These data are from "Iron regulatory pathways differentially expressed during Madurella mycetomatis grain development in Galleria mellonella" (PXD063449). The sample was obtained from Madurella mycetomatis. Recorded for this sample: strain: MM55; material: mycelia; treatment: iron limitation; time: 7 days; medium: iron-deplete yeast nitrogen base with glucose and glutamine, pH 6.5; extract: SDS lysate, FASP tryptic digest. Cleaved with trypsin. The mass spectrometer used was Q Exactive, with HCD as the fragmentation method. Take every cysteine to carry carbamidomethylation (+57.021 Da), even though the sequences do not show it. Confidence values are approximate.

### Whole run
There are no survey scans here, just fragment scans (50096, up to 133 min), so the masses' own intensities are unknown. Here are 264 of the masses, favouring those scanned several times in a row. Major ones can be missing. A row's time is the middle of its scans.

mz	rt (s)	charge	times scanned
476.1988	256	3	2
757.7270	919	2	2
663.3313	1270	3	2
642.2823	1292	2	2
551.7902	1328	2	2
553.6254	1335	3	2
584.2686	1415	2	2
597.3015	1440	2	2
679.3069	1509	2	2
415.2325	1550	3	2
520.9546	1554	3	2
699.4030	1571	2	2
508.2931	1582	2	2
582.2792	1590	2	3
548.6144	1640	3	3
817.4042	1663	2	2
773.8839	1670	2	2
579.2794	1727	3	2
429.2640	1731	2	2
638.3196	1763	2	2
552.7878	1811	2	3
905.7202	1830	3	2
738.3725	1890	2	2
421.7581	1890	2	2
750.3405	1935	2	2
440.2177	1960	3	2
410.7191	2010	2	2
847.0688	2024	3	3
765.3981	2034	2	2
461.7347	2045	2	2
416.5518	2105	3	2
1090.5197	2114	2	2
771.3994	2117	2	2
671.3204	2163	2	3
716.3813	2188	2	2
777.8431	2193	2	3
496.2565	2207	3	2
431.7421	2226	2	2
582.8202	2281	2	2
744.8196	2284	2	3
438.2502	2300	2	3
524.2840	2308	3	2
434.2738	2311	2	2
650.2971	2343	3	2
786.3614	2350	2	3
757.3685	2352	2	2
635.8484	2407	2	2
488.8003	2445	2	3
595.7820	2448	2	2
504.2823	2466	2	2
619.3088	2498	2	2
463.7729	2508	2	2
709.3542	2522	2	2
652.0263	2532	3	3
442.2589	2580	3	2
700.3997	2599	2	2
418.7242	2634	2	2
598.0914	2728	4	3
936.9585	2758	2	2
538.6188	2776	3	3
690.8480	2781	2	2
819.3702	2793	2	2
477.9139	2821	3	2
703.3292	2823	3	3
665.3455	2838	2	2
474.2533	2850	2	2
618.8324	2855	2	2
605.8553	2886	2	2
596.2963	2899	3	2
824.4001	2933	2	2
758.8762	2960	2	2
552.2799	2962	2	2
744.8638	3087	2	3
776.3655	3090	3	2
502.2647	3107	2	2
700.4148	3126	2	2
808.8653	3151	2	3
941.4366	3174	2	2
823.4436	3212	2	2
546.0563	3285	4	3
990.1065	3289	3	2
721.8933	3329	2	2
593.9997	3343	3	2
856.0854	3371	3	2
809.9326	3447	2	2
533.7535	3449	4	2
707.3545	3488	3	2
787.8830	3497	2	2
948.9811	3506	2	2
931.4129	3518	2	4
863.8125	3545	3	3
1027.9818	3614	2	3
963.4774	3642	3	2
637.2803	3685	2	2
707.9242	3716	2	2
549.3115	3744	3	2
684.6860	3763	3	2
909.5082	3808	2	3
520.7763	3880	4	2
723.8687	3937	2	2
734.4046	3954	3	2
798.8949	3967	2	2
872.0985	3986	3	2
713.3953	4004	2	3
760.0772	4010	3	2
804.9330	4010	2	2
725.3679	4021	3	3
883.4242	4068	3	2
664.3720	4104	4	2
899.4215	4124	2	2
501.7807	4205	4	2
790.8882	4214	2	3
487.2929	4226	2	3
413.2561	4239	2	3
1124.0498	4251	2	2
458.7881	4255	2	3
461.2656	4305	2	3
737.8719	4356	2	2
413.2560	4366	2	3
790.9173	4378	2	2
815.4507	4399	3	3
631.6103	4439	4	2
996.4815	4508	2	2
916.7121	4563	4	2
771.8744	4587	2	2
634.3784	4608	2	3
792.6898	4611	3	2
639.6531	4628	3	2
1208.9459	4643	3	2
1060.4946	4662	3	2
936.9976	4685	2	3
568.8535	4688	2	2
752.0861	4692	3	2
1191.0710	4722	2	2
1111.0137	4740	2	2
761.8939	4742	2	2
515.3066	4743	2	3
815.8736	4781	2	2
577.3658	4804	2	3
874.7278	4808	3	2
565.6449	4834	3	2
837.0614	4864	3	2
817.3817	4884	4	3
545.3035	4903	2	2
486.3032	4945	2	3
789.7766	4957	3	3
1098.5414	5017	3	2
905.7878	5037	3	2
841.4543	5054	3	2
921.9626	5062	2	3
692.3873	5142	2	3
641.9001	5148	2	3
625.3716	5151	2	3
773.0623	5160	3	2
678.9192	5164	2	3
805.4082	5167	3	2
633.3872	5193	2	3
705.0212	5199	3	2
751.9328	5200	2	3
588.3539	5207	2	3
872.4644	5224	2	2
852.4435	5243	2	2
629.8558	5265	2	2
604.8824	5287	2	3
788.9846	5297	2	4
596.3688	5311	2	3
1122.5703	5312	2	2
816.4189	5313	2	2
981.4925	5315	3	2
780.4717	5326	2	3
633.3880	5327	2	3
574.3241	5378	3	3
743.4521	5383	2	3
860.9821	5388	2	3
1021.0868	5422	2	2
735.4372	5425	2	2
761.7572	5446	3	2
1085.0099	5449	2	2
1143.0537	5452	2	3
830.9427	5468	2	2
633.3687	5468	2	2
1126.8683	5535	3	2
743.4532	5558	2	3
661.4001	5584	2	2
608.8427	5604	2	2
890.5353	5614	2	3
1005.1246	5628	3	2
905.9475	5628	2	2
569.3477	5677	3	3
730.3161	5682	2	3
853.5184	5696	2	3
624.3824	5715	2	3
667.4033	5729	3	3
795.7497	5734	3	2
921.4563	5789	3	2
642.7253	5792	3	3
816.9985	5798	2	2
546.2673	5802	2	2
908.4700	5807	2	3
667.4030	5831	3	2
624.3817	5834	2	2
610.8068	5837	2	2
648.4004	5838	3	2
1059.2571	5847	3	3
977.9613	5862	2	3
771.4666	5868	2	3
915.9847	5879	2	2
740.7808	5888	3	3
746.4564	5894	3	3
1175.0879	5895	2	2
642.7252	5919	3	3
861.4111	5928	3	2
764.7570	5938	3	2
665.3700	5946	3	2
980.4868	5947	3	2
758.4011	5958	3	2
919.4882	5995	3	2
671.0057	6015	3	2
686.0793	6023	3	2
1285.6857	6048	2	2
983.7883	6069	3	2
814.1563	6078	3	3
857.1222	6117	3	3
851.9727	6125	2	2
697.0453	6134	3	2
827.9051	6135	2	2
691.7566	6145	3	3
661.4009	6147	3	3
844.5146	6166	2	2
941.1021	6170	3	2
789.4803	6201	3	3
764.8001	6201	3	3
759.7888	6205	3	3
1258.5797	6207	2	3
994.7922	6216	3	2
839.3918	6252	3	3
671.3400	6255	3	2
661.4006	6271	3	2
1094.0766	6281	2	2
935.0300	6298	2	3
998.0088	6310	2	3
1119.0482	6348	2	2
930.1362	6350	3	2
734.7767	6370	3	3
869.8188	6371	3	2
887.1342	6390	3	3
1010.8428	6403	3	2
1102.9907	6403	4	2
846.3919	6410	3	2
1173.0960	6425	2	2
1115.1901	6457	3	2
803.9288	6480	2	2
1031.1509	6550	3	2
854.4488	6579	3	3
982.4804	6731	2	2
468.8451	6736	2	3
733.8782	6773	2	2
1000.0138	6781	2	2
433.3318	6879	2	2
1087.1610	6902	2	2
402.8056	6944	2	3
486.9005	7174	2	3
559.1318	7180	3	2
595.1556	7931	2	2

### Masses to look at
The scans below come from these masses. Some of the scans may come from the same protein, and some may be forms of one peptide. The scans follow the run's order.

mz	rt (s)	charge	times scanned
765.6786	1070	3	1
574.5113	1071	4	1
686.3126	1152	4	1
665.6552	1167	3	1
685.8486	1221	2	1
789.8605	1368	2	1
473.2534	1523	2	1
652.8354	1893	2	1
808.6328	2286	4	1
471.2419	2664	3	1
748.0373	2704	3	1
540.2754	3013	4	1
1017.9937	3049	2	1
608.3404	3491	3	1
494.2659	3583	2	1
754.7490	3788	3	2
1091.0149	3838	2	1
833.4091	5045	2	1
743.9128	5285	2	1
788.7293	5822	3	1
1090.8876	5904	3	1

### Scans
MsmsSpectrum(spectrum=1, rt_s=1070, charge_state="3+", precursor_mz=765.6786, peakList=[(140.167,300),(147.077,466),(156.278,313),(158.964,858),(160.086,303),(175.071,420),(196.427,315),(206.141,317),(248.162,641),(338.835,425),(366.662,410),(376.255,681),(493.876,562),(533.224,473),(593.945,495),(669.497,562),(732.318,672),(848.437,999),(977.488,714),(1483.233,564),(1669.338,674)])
Best hit: SSDKDAQSEQNQEEDVEKTK - 0.90
Source protein: La-related protein 1A (MMYC01_204359, A0A175W735)
Peaks accounted for:
y2 +TK 248.162
y3 +K 376.255
y7 848.437
y8 +E 977.488
b2 +SS 175.071
b5 +DKD 533.224
b7 +AQ 732.318
b7^2+ 366.662
a2 147.077

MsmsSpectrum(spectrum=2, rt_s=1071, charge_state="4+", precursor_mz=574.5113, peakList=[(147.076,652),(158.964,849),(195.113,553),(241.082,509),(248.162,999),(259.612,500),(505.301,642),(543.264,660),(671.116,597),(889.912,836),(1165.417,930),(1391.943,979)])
Best hit: SSDKDAQSEQNQEEDVEKTK - 0.60
Source protein: La-related protein 1A (MMYC01_204359, A0A175W735), if the peptide is right
Peaks accounted for:
y2 +TK 248.162
y4 +EK 505.301
a2 147.076

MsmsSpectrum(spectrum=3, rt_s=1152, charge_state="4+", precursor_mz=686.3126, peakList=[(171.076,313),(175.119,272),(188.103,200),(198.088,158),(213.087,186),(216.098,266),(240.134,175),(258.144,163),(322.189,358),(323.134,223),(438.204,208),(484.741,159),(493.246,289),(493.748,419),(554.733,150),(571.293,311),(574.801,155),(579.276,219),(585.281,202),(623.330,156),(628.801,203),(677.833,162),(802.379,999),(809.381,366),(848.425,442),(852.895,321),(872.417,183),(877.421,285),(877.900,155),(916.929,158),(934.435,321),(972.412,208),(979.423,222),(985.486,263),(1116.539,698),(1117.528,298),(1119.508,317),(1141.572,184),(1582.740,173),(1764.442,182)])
Best hit: QSTSQEEAGAHSATTN[+0.9840]GVHGDKWSQK - 0.85
Source protein: La-related protein 1A (MMYC01_204359, A0A175W735)
Peaks accounted for:
y7 848.425
y8 +H 985.486
y8^2+ 493.246
y10 +GV 1141.572
y10^2+ 571.293
y11^2+ +N[+0.9840] 628.801
y16^2+ 877.421
y16^3+ 585.281
y23^3+ 809.381
b2 +QS 216.098
y2-NH3 258.144
b2-H2O 198.088
b11-H2O^2+ 554.733
a2 188.103

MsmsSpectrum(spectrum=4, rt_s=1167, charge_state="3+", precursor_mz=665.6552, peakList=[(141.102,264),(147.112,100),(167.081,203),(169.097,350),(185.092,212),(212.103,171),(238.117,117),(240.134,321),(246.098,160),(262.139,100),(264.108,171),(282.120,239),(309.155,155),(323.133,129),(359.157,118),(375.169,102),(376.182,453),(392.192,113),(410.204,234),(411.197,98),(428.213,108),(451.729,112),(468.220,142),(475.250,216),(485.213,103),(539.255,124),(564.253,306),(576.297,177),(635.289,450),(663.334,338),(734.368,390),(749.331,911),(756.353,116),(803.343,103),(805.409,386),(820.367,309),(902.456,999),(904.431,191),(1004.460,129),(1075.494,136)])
Best hit: GSHPNAANATTAPAASTVNDK - 0.99
Source protein: La-related protein 1A (MMYC01_204359, A0A175W735)
Peaks accounted for:
y1 +K 147.112
y2 +D 262.139
y3 +N 376.182
y4 +V 475.250
y5 +T 576.297
y6 +S 663.334
y7 +A 734.368
y8 +A 805.409
y9 +P 902.456
y9^2+ 451.729
b3 +GSH 282.120
b6 +PNA 564.253
b7 +A 635.289
b8 +N 749.331
b8^2+ 375.169
b9 +A 820.367
y3-NH3 359.157
b3-H2O 264.108
b9-NH3 803.343
b11-H2O 1004.460
b12-H2O 1075.494
int(AP-CO) 141.102
int(AP) 169.097
int(PN) 212.103
int(APA) 240.134
int(PAAST) 428.213
int(PNAAN) 468.220
int(PNAANA) 539.255

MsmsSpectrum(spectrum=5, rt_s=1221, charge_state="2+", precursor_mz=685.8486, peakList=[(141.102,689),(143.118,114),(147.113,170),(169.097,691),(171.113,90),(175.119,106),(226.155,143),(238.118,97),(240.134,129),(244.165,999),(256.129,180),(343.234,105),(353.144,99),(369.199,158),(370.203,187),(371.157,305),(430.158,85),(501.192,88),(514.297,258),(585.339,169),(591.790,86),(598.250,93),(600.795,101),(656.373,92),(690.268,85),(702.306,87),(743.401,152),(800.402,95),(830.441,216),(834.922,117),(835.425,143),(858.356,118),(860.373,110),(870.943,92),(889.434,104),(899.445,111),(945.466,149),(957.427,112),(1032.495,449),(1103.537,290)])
Best hit: VAPASDSSAAGNVPK - 0.99
Source protein: La-related protein 1A (MMYC01_204359, A0A175W735)
Peaks accounted for:
y1 +K 147.113
y2 +P 244.165
y3 +V 343.234
y5 +GN 514.297
y6 +A 585.339
y7 +A 656.373
y8 +S 743.401
y9 +S 830.441
y10 +D 945.466
y11 +S 1032.495
y12 +A 1103.537
y13^2+ +P 600.795
b2 +VA 171.113
y2-H2O 226.155
y13-H2O^2+ 591.790
a2 143.118
int(AP-CO) 141.102
int(AP) 169.097
int(PAS-H2O) 238.118
int(APA) 240.134
int(PAS) 256.129
int(PASD) 371.157

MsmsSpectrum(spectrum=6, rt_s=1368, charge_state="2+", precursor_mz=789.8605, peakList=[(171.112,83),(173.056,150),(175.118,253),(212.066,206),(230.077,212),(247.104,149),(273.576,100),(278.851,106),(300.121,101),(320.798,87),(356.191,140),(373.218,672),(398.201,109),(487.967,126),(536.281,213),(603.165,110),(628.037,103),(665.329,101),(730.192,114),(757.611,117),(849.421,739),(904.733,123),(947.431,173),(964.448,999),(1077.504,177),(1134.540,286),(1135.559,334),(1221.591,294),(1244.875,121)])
Best hit: DGGQSGIN[+0.9840]GQQYPTR - 0.99
Source protein: La-related protein 1A (MMYC01_204359, A0A175W735)
Peaks accounted for:
y1 +R 175.118
y3 +PT 373.218
y4 +Y 536.281
y7 +GQQ 849.421
y8 +N[+0.9840] 964.448
y10 +GI 1134.540
y11 +S 1221.591
b2 +DG 173.056
b3 +G 230.077
y3-NH3 356.191
y8-NH3 947.431
b3-H2O 212.066
int(GI) 171.112

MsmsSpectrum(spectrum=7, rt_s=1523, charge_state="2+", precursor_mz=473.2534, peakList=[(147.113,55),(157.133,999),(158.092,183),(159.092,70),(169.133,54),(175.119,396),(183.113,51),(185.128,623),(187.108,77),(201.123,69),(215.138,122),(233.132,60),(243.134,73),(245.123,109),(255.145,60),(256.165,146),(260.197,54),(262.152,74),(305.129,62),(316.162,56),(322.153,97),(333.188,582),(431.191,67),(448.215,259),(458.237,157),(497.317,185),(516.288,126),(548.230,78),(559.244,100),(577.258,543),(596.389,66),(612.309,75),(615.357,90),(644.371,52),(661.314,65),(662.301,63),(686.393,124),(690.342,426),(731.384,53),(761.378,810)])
Best hit: ALALEDASR - 0.99
Source protein: La-related protein 1A (MMYC01_204359, A0A175W735)
Peaks accounted for:
y1 +R 175.119
y2 +S 262.152
y3 +A 333.188
y4 +D 448.215
y5 +E 577.258
y6 +L 690.342
y7 +A 761.378
b2 +AL 185.128
b3 +A 256.165
y1-NH3 158.092
y2-NH3 245.123
y3-NH3 316.162
y4-NH3 431.191
y5-H2O 559.244
a2 157.133
int(LE-CO) 215.138
int(LE) 243.134

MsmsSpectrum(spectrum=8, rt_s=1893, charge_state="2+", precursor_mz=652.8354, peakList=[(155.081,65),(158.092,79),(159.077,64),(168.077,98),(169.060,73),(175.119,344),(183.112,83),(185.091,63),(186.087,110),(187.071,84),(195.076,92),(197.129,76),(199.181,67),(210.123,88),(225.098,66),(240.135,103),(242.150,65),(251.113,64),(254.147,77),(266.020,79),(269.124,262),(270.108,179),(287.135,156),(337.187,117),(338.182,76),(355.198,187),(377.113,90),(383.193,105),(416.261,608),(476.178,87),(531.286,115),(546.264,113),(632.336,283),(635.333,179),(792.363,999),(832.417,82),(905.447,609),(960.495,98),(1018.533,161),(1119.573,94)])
Best hit: QGTLICTDVAAR - 0.99
Source protein: ATP-dependent RNA helicase (MMYC01_201504, A0A175WGH0)
Peaks accounted for:
y1 +R 175.119
y4 +VAA 416.261
y5 +D 531.286
y6 +T 632.336
y7 +C 792.363
y8 +I 905.447
y9 +L 1018.533
y10 +T 1119.573
b2 +QG 186.087
b3 +T 287.135
b2-H2O 168.077
b2-NH3 169.060
b3-H2O 269.124
b3-NH3 270.108
b4-NH3 383.193
a2 158.092
int(GT) 159.077
int(VAA) 242.150
int(CTD) 377.113
int(CTDV) 476.178

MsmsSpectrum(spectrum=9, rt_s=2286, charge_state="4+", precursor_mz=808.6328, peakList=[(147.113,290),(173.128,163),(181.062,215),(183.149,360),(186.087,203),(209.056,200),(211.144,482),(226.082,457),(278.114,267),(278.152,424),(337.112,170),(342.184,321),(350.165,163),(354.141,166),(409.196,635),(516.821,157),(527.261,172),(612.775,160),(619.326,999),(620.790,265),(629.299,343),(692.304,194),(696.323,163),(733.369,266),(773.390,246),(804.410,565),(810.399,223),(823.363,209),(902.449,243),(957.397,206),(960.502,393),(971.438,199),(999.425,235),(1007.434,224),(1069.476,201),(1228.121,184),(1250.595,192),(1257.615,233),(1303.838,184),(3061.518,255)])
Best hit: unidentified

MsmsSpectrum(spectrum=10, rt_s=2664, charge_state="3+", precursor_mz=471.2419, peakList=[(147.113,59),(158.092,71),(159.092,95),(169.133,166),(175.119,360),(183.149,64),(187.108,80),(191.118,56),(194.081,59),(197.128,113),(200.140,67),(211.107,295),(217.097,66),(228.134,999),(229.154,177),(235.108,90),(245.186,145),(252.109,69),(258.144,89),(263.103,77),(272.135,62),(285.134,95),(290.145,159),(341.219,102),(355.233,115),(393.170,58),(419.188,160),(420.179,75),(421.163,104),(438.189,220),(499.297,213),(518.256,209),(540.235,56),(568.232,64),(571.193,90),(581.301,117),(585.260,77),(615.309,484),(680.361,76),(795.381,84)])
Best hit: WNHFVLPVEDR - 0.99
Source protein: La-related protein 1A (MMYC01_204359, A0A175W735)
Peaks accounted for:
y1 +R 175.119
y2 +D 290.145
y3 +E 419.188
y4 +V 518.256
y5 +P 615.309
b3 +WNH 438.189
b4 +F 585.260
y1-NH3 158.092
y2-H2O 272.135
b3-H2O 420.179
b3-NH3 421.163
b4-NH3 568.232
imm W 159.092

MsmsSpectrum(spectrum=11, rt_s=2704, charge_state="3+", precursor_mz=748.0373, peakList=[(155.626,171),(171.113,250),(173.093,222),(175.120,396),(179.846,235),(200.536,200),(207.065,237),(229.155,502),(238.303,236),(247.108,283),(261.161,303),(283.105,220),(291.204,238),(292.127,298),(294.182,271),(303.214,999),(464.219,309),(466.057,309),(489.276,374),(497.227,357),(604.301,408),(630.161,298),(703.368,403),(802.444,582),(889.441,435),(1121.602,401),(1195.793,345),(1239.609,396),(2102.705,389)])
Best hit: QYSTVEGLDQGYVVVDADKR - 0.90
Source protein: ATP-dependent RNA helicase (MMYC01_201504, A0A175WGH0)
Peaks accounted for:
y1 +R 175.120
y2 +K 303.214
y4 +AD 489.276
y5 +D 604.301
y6 +V 703.368
y7 +V 802.444
y10 +GYV 1121.602
b2 +QY 292.127

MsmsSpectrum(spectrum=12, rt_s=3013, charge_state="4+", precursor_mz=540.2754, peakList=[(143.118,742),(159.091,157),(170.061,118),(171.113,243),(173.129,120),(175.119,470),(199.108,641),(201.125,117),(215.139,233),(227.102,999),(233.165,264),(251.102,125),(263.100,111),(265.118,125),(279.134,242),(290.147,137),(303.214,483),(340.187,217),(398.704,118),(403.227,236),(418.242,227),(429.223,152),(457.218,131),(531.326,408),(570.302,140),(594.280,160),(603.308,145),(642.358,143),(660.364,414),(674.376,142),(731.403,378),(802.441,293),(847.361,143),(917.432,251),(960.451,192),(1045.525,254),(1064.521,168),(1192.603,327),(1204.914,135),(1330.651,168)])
Best hit: AVPEIFTAHFNEAAELDRK - 0.90
Source protein: La-related protein 1A (MMYC01_204359, A0A175W735)
Peaks accounted for:
y2 +RK 303.214
y3 +D 418.242
y4 +L 531.326
y5 +E 660.364
y6 +A 731.403
y7 +A 802.441
y9 +NE 1045.525
y10 +F 1192.603
b2 +AV 171.113
y5-H2O 642.358
a2 143.118
int(PEI) 340.187
int(FTAH) 457.218

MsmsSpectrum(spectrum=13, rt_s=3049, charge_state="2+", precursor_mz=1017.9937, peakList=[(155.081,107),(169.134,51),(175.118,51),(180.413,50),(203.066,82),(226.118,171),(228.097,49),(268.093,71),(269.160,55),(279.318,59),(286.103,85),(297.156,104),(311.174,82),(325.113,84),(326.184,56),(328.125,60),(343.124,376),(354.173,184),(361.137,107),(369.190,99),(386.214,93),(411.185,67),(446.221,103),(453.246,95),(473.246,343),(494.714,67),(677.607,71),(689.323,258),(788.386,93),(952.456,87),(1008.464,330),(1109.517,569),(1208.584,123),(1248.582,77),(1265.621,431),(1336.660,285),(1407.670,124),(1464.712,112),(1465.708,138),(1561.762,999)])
Best hit: DSTGLPGAAGVTGYVSESPNR - 0.99
Source protein: La-related protein 1A (MMYC01_204359, A0A175W735)
Peaks accounted for:
y1 +R 175.118
y3 +PN 386.214
y4 +S 473.246
y6 +SE 689.323
y7 +V 788.386
y9 +GY 1008.464
y10 +T 1109.517
y11 +V 1208.584
y12 +G 1265.621
y13 +A 1336.660
y14 +A 1407.670
y15 +G 1464.712
y16 +P 1561.762
b2 +DS 203.066
b4 +TG 361.137
y3-NH3 369.190
y12-NH3 1248.582
b3-H2O 286.103
b4-H2O 343.124
int(PG) 155.081
int(PGA) 226.118
int(PGAA) 297.156
int(PGAAGV) 453.246
y15 isotope 1465.708

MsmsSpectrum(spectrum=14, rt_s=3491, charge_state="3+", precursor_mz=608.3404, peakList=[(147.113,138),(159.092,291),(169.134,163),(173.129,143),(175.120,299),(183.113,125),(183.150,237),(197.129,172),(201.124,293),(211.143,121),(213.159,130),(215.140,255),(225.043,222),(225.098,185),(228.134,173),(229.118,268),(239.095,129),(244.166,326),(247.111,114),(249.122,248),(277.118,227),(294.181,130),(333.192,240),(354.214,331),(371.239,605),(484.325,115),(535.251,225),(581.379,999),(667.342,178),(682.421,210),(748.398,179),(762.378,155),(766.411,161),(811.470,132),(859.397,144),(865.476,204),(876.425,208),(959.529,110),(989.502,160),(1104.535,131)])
Best hit: LEISHSVVFETPLPVR - 0.99
Source protein: La-related protein 1A (MMYC01_204359, A0A175W735)
Peaks accounted for:
y1 +R 175.120
y3 +PV 371.239
y4 +L 484.325
y5 +P 581.379
y6 +T 682.421
y7 +E 811.470
b6 667.342
b7 +V 766.411
b8 +V 865.476
y3-NH3 354.214
b7-H2O 748.398
a2 215.140
int(PV-CO) 169.134
int(IS-CO) 173.129
int(IS-H2O) 183.113
int(PL-CO) 183.150
int(PV) 197.129
int(IS) 201.124
int(PL) 211.143
int(SH) 225.098
int(FE-CO) 249.122
int(FE) 277.118
Looks chimeric with: IDLNNLSDWK (2+), giving y1 147.113, b2 229.118, y2 333.192, y4 535.251, y6 762.378, y7 876.425, y8 989.502, y9 1104.535

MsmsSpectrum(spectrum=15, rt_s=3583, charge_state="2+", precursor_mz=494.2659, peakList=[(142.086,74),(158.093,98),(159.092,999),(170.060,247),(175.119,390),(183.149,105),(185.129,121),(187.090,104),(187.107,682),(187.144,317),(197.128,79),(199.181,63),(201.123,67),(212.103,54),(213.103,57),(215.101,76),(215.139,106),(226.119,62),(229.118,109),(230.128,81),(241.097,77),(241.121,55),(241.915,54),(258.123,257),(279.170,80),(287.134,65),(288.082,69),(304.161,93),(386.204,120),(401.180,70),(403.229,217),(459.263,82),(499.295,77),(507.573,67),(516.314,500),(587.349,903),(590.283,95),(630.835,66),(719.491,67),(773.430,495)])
Best hit: DVWAIVER - 0.99
Source protein: 3-dehydroshikimate dehydratase (MMYC01_200602, A0A175W9D4)
Peaks accounted for:
y1 +R 175.119
y2 +E 304.161
y3 +V 403.229
y4 +I 516.314
y5 +A 587.349
y6 +W 773.430
b2 +DV 215.101
b3 +W 401.180
y1-NH3 158.093
y2-NH3 287.134
y3-NH3 386.204
a2 187.107
int(AI) 185.129
int(VE-CO) 201.123
int(VE) 229.118
int(WA-CO) 230.128
int(WA) 258.123
imm W 159.092

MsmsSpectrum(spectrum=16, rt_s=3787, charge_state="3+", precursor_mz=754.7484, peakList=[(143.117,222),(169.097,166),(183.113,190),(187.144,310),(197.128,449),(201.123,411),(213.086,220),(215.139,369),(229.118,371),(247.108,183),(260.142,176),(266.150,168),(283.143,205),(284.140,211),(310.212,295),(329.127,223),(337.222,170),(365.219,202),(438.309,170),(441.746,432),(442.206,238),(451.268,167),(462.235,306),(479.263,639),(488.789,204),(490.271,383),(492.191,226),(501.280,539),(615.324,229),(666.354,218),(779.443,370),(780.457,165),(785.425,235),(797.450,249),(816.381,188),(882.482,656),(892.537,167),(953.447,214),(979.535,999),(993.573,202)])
Best hit: EVMKPVILTEAAPPAVNPWAK picked at isotope +1 - 0.90
Source protein: La-related protein 1A (MMYC01_204359, A0A175W735)
Peaks accounted for:
y4 501.280
y5 +N 615.324
y7 +AV 785.425
y8 +P 882.482
y8^2+ 441.746
y9 +P 979.535
y9^2+ 490.271
b2 +EV 229.118
b7 797.450
b7-H2O 779.443
b8-H2O 892.537
b9-H2O 993.573
a2 201.123
int(AP) 169.097
int(LT-CO) 187.144
int(PV) 197.128
int(LT) 215.139
int(MK) 260.142
int(APP) 266.150
int(PW) 284.140
int(PVI) 310.212
int(PPAV) 365.219
int(KPVI) 438.309
int(PPAVN) 479.263

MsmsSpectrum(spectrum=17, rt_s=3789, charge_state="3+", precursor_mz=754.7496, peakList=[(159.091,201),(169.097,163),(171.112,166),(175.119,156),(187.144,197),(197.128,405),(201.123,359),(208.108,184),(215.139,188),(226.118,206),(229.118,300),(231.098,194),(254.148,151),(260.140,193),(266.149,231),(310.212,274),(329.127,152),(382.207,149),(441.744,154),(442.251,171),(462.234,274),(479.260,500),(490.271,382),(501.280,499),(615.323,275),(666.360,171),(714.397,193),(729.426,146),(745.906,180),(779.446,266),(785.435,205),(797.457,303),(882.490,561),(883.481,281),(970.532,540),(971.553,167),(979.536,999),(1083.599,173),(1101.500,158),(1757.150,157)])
Best hit: EVMKPVILTEAAPPAVNPWAK picked at isotope +1 - 0.90
Source protein: La-related protein 1A (MMYC01_204359, A0A175W735)
Peaks accounted for:
y4 501.280
y5 +N 615.323
y6 +V 714.397
y7 +A 785.435
y8 +P 882.490
y8^2+ 441.744
y9 +P 979.536
y9^2+ 490.271
b2 +EV 229.118
b7 797.457
b6-H2O 666.360
b7-H2O 779.446
a2 201.123
int(AP) 169.097
int(AV) 171.112
int(LT-CO) 187.144
int(PV) 197.128
int(LT) 215.139
int(TE) 231.098
int(MK) 260.140
int(APP) 266.149
int(PVI) 310.212
int(PAVN) 382.207
int(PPAVN) 479.260
imm W 159.091

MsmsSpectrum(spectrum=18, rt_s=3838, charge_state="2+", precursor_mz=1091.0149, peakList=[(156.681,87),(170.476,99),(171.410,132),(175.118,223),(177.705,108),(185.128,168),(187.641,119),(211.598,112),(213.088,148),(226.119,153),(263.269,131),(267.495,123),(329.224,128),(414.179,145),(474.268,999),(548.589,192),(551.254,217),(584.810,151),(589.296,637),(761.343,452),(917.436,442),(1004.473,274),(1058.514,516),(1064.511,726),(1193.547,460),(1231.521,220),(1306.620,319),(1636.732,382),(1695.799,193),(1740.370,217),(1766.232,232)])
Best hit: LACSLSDQIEFGVGDDGIER - 0.99
Source protein: La-related protein 1A (MMYC01_204359, A0A175W735)
Peaks accounted for:
y1 +R 175.118
y4 +GIE 474.268
y5 +D 589.296
y7 +GD 761.343
y9 +GV 917.436
y10 +F 1064.511
y11 +E 1193.547
y12 +I 1306.620
y15 +SDQ 1636.732
b2 +LA 185.128
b4-H2O 414.179

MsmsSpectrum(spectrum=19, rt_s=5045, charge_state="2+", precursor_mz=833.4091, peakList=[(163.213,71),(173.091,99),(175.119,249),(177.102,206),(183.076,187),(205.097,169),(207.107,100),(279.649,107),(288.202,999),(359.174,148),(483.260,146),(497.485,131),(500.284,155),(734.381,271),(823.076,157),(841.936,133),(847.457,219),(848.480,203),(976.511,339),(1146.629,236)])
Best hit: EAGFDGIELSFPDLR - 0.99
Source protein: 3-dehydroshikimate dehydratase (MMYC01_200602, A0A175W9D4)
Peaks accounted for:
y1 +R 175.119
y2 +L 288.202
y4 +PD 500.284
y6 +SF 734.381
y7 +L 847.457
y8 +E 976.511
y10 +GI 1146.629
y4-NH3 483.260
b2-H2O 183.076
a2 173.091
int(GF-CO) 177.102
int(GF) 205.097

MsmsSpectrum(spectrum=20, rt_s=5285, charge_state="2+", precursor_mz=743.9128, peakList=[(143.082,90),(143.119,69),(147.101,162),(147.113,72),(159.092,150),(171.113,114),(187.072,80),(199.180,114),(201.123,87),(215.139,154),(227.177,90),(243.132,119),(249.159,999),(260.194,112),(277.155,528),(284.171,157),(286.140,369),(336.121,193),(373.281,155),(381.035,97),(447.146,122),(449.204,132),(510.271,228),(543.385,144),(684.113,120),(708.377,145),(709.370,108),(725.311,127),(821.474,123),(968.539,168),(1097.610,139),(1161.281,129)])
Best hit: YLLEFYDGLLLK - 0.99
Source protein: La-related protein 1A (MMYC01_204359, A0A175W735)
Peaks accounted for:
y1 +K 147.113
y2 +L 260.194
y3 +L 373.281
y5 +GL 543.385
y7 +YD 821.474
y8 +F 968.539
b2 +YL 277.155
a2 249.159
int(GL-CO) 143.119
int(GL) 171.113
int(LE-CO) 215.139
int(LE) 243.132
int(DGL) 286.140
int(YDG) 336.121
int(YDGL) 449.204

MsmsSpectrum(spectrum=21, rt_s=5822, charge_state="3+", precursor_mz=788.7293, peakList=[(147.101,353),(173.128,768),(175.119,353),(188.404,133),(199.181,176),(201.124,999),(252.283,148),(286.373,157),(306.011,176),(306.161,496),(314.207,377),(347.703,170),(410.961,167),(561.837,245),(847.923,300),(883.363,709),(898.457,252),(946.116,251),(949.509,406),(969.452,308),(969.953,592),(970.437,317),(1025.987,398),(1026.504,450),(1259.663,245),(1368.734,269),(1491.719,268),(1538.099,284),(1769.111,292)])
Best hit: SLIIDEADRILEIGFEDEMR - 0.90
Source protein: ATP-dependent RNA helicase (MMYC01_201504, A0A175WGH0)
Peaks accounted for:
y1 +R 175.119
y2 +M 306.161
y7 883.363
y16^2+ 969.452
y17^2+ +I 1025.987
b2 +SL 201.124
b3 +I 314.207
b12 1368.734
a2 173.128
y16^2+ isotope 969.953

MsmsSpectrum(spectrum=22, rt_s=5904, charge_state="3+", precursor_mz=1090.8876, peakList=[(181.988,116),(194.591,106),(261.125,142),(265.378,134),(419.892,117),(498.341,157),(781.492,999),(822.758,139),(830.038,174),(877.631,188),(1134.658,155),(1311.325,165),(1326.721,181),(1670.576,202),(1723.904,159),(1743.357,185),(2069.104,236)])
Best hit: VTPVNDFGVAQYPPYMYSPVFDPSVPILR picked at isotope +2 - 0.60
Source protein: La-related protein 1A (MMYC01_204359, A0A175W735), if the peptide is right
Peaks accounted for:
y4 498.341
y7 +PSV 781.492
y12 1326.721

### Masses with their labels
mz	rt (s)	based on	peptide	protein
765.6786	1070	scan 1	SSDKDAQSEQNQEEDVEKTK	La-related protein 1A (A0A175W735)
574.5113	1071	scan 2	SSDKDAQSEQNQEEDVEKTK (uncertain)	La-related protein 1A (A0A175W735), if the peptide is right
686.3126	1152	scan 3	QSTSQEEAGAHSATTN[+0.9840]GVHGDKWSQK	La-related protein 1A (A0A175W735)
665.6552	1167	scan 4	GSHPNAANATTAPAASTVNDK	La-related protein 1A (A0A175W735)
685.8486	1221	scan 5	VAPASDSSAAGNVPK	La-related protein 1A (A0A175W735)
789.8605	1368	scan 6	DGGQSGIN[+0.9840]GQQYPTR	La-related protein 1A (A0A175W735)
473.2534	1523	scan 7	ALALEDASR	La-related protein 1A (A0A175W735)
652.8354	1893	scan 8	QGTLICTDVAAR	ATP-dependent RNA helicase (A0A175WGH0)
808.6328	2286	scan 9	no label	-
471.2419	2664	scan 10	WNHFVLPVEDR	La-related protein 1A (A0A175W735)
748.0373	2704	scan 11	QYSTVEGLDQGYVVVDADKR	ATP-dependent RNA helicase (A0A175WGH0)
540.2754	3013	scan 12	AVPEIFTAHFNEAAELDRK	La-related protein 1A (A0A175W735)
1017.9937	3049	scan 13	DSTGLPGAAGVTGYVSESPNR	La-related protein 1A (A0A175W735)
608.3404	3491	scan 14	LEISHSVVFETPLPVR	La-related protein 1A (A0A175W735)
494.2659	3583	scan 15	DVWAIVER	3-dehydroshikimate dehydratase (A0A175W9D4)
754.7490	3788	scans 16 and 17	EVMKPVILTEAAPPAVNPWAK picked at isotope +1	La-related protein 1A (A0A175W735)
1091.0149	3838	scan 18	LACSLSDQIEFGVGDDGIER	La-related protein 1A (A0A175W735)
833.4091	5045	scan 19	EAGFDGIELSFPDLR	3-dehydroshikimate dehydratase (A0A175W9D4)
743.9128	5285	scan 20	YLLEFYDGLLLK	La-related protein 1A (A0A175W735)
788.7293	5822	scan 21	SLIIDEADRILEIGFEDEMR	ATP-dependent RNA helicase (A0A175WGH0)
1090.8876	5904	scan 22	VTPVNDFGVAQYPPYMYSPVFDPSVPILR picked at isotope +2 (uncertain)	La-related protein 1A (A0A175W735), if the peptide is right

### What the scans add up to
- Scans 1, 3, 4, 5, 6, 7, 10, 12, 13, 14, 16, 17, 18 and 20: 13 peptides of La-related protein 1A (MMYC01_204359, A0A175W735). These scans cover residues 148-188, 201-241, 326-341, 360-380, 491-505, 678-697, 704-714, 834-854, 962-970, 980-991 and 1003-1021 of its 1030 residues. Scans 2 and 22 may belong here too.
- Scans 8, 11 and 21: 3 peptides of ATP-dependent RNA helicase (MMYC01_201504, A0A175WGH0). These scans cover residues 258-277, 323-342 and 406-417 of its 586 residues.
- Scans 15 and 19: 2 peptides of 3-dehydroshikimate dehydratase (MMYC01_200602, A0A175W9D4). These scans cover residues 38-52 and 181-188 of its 349 residues.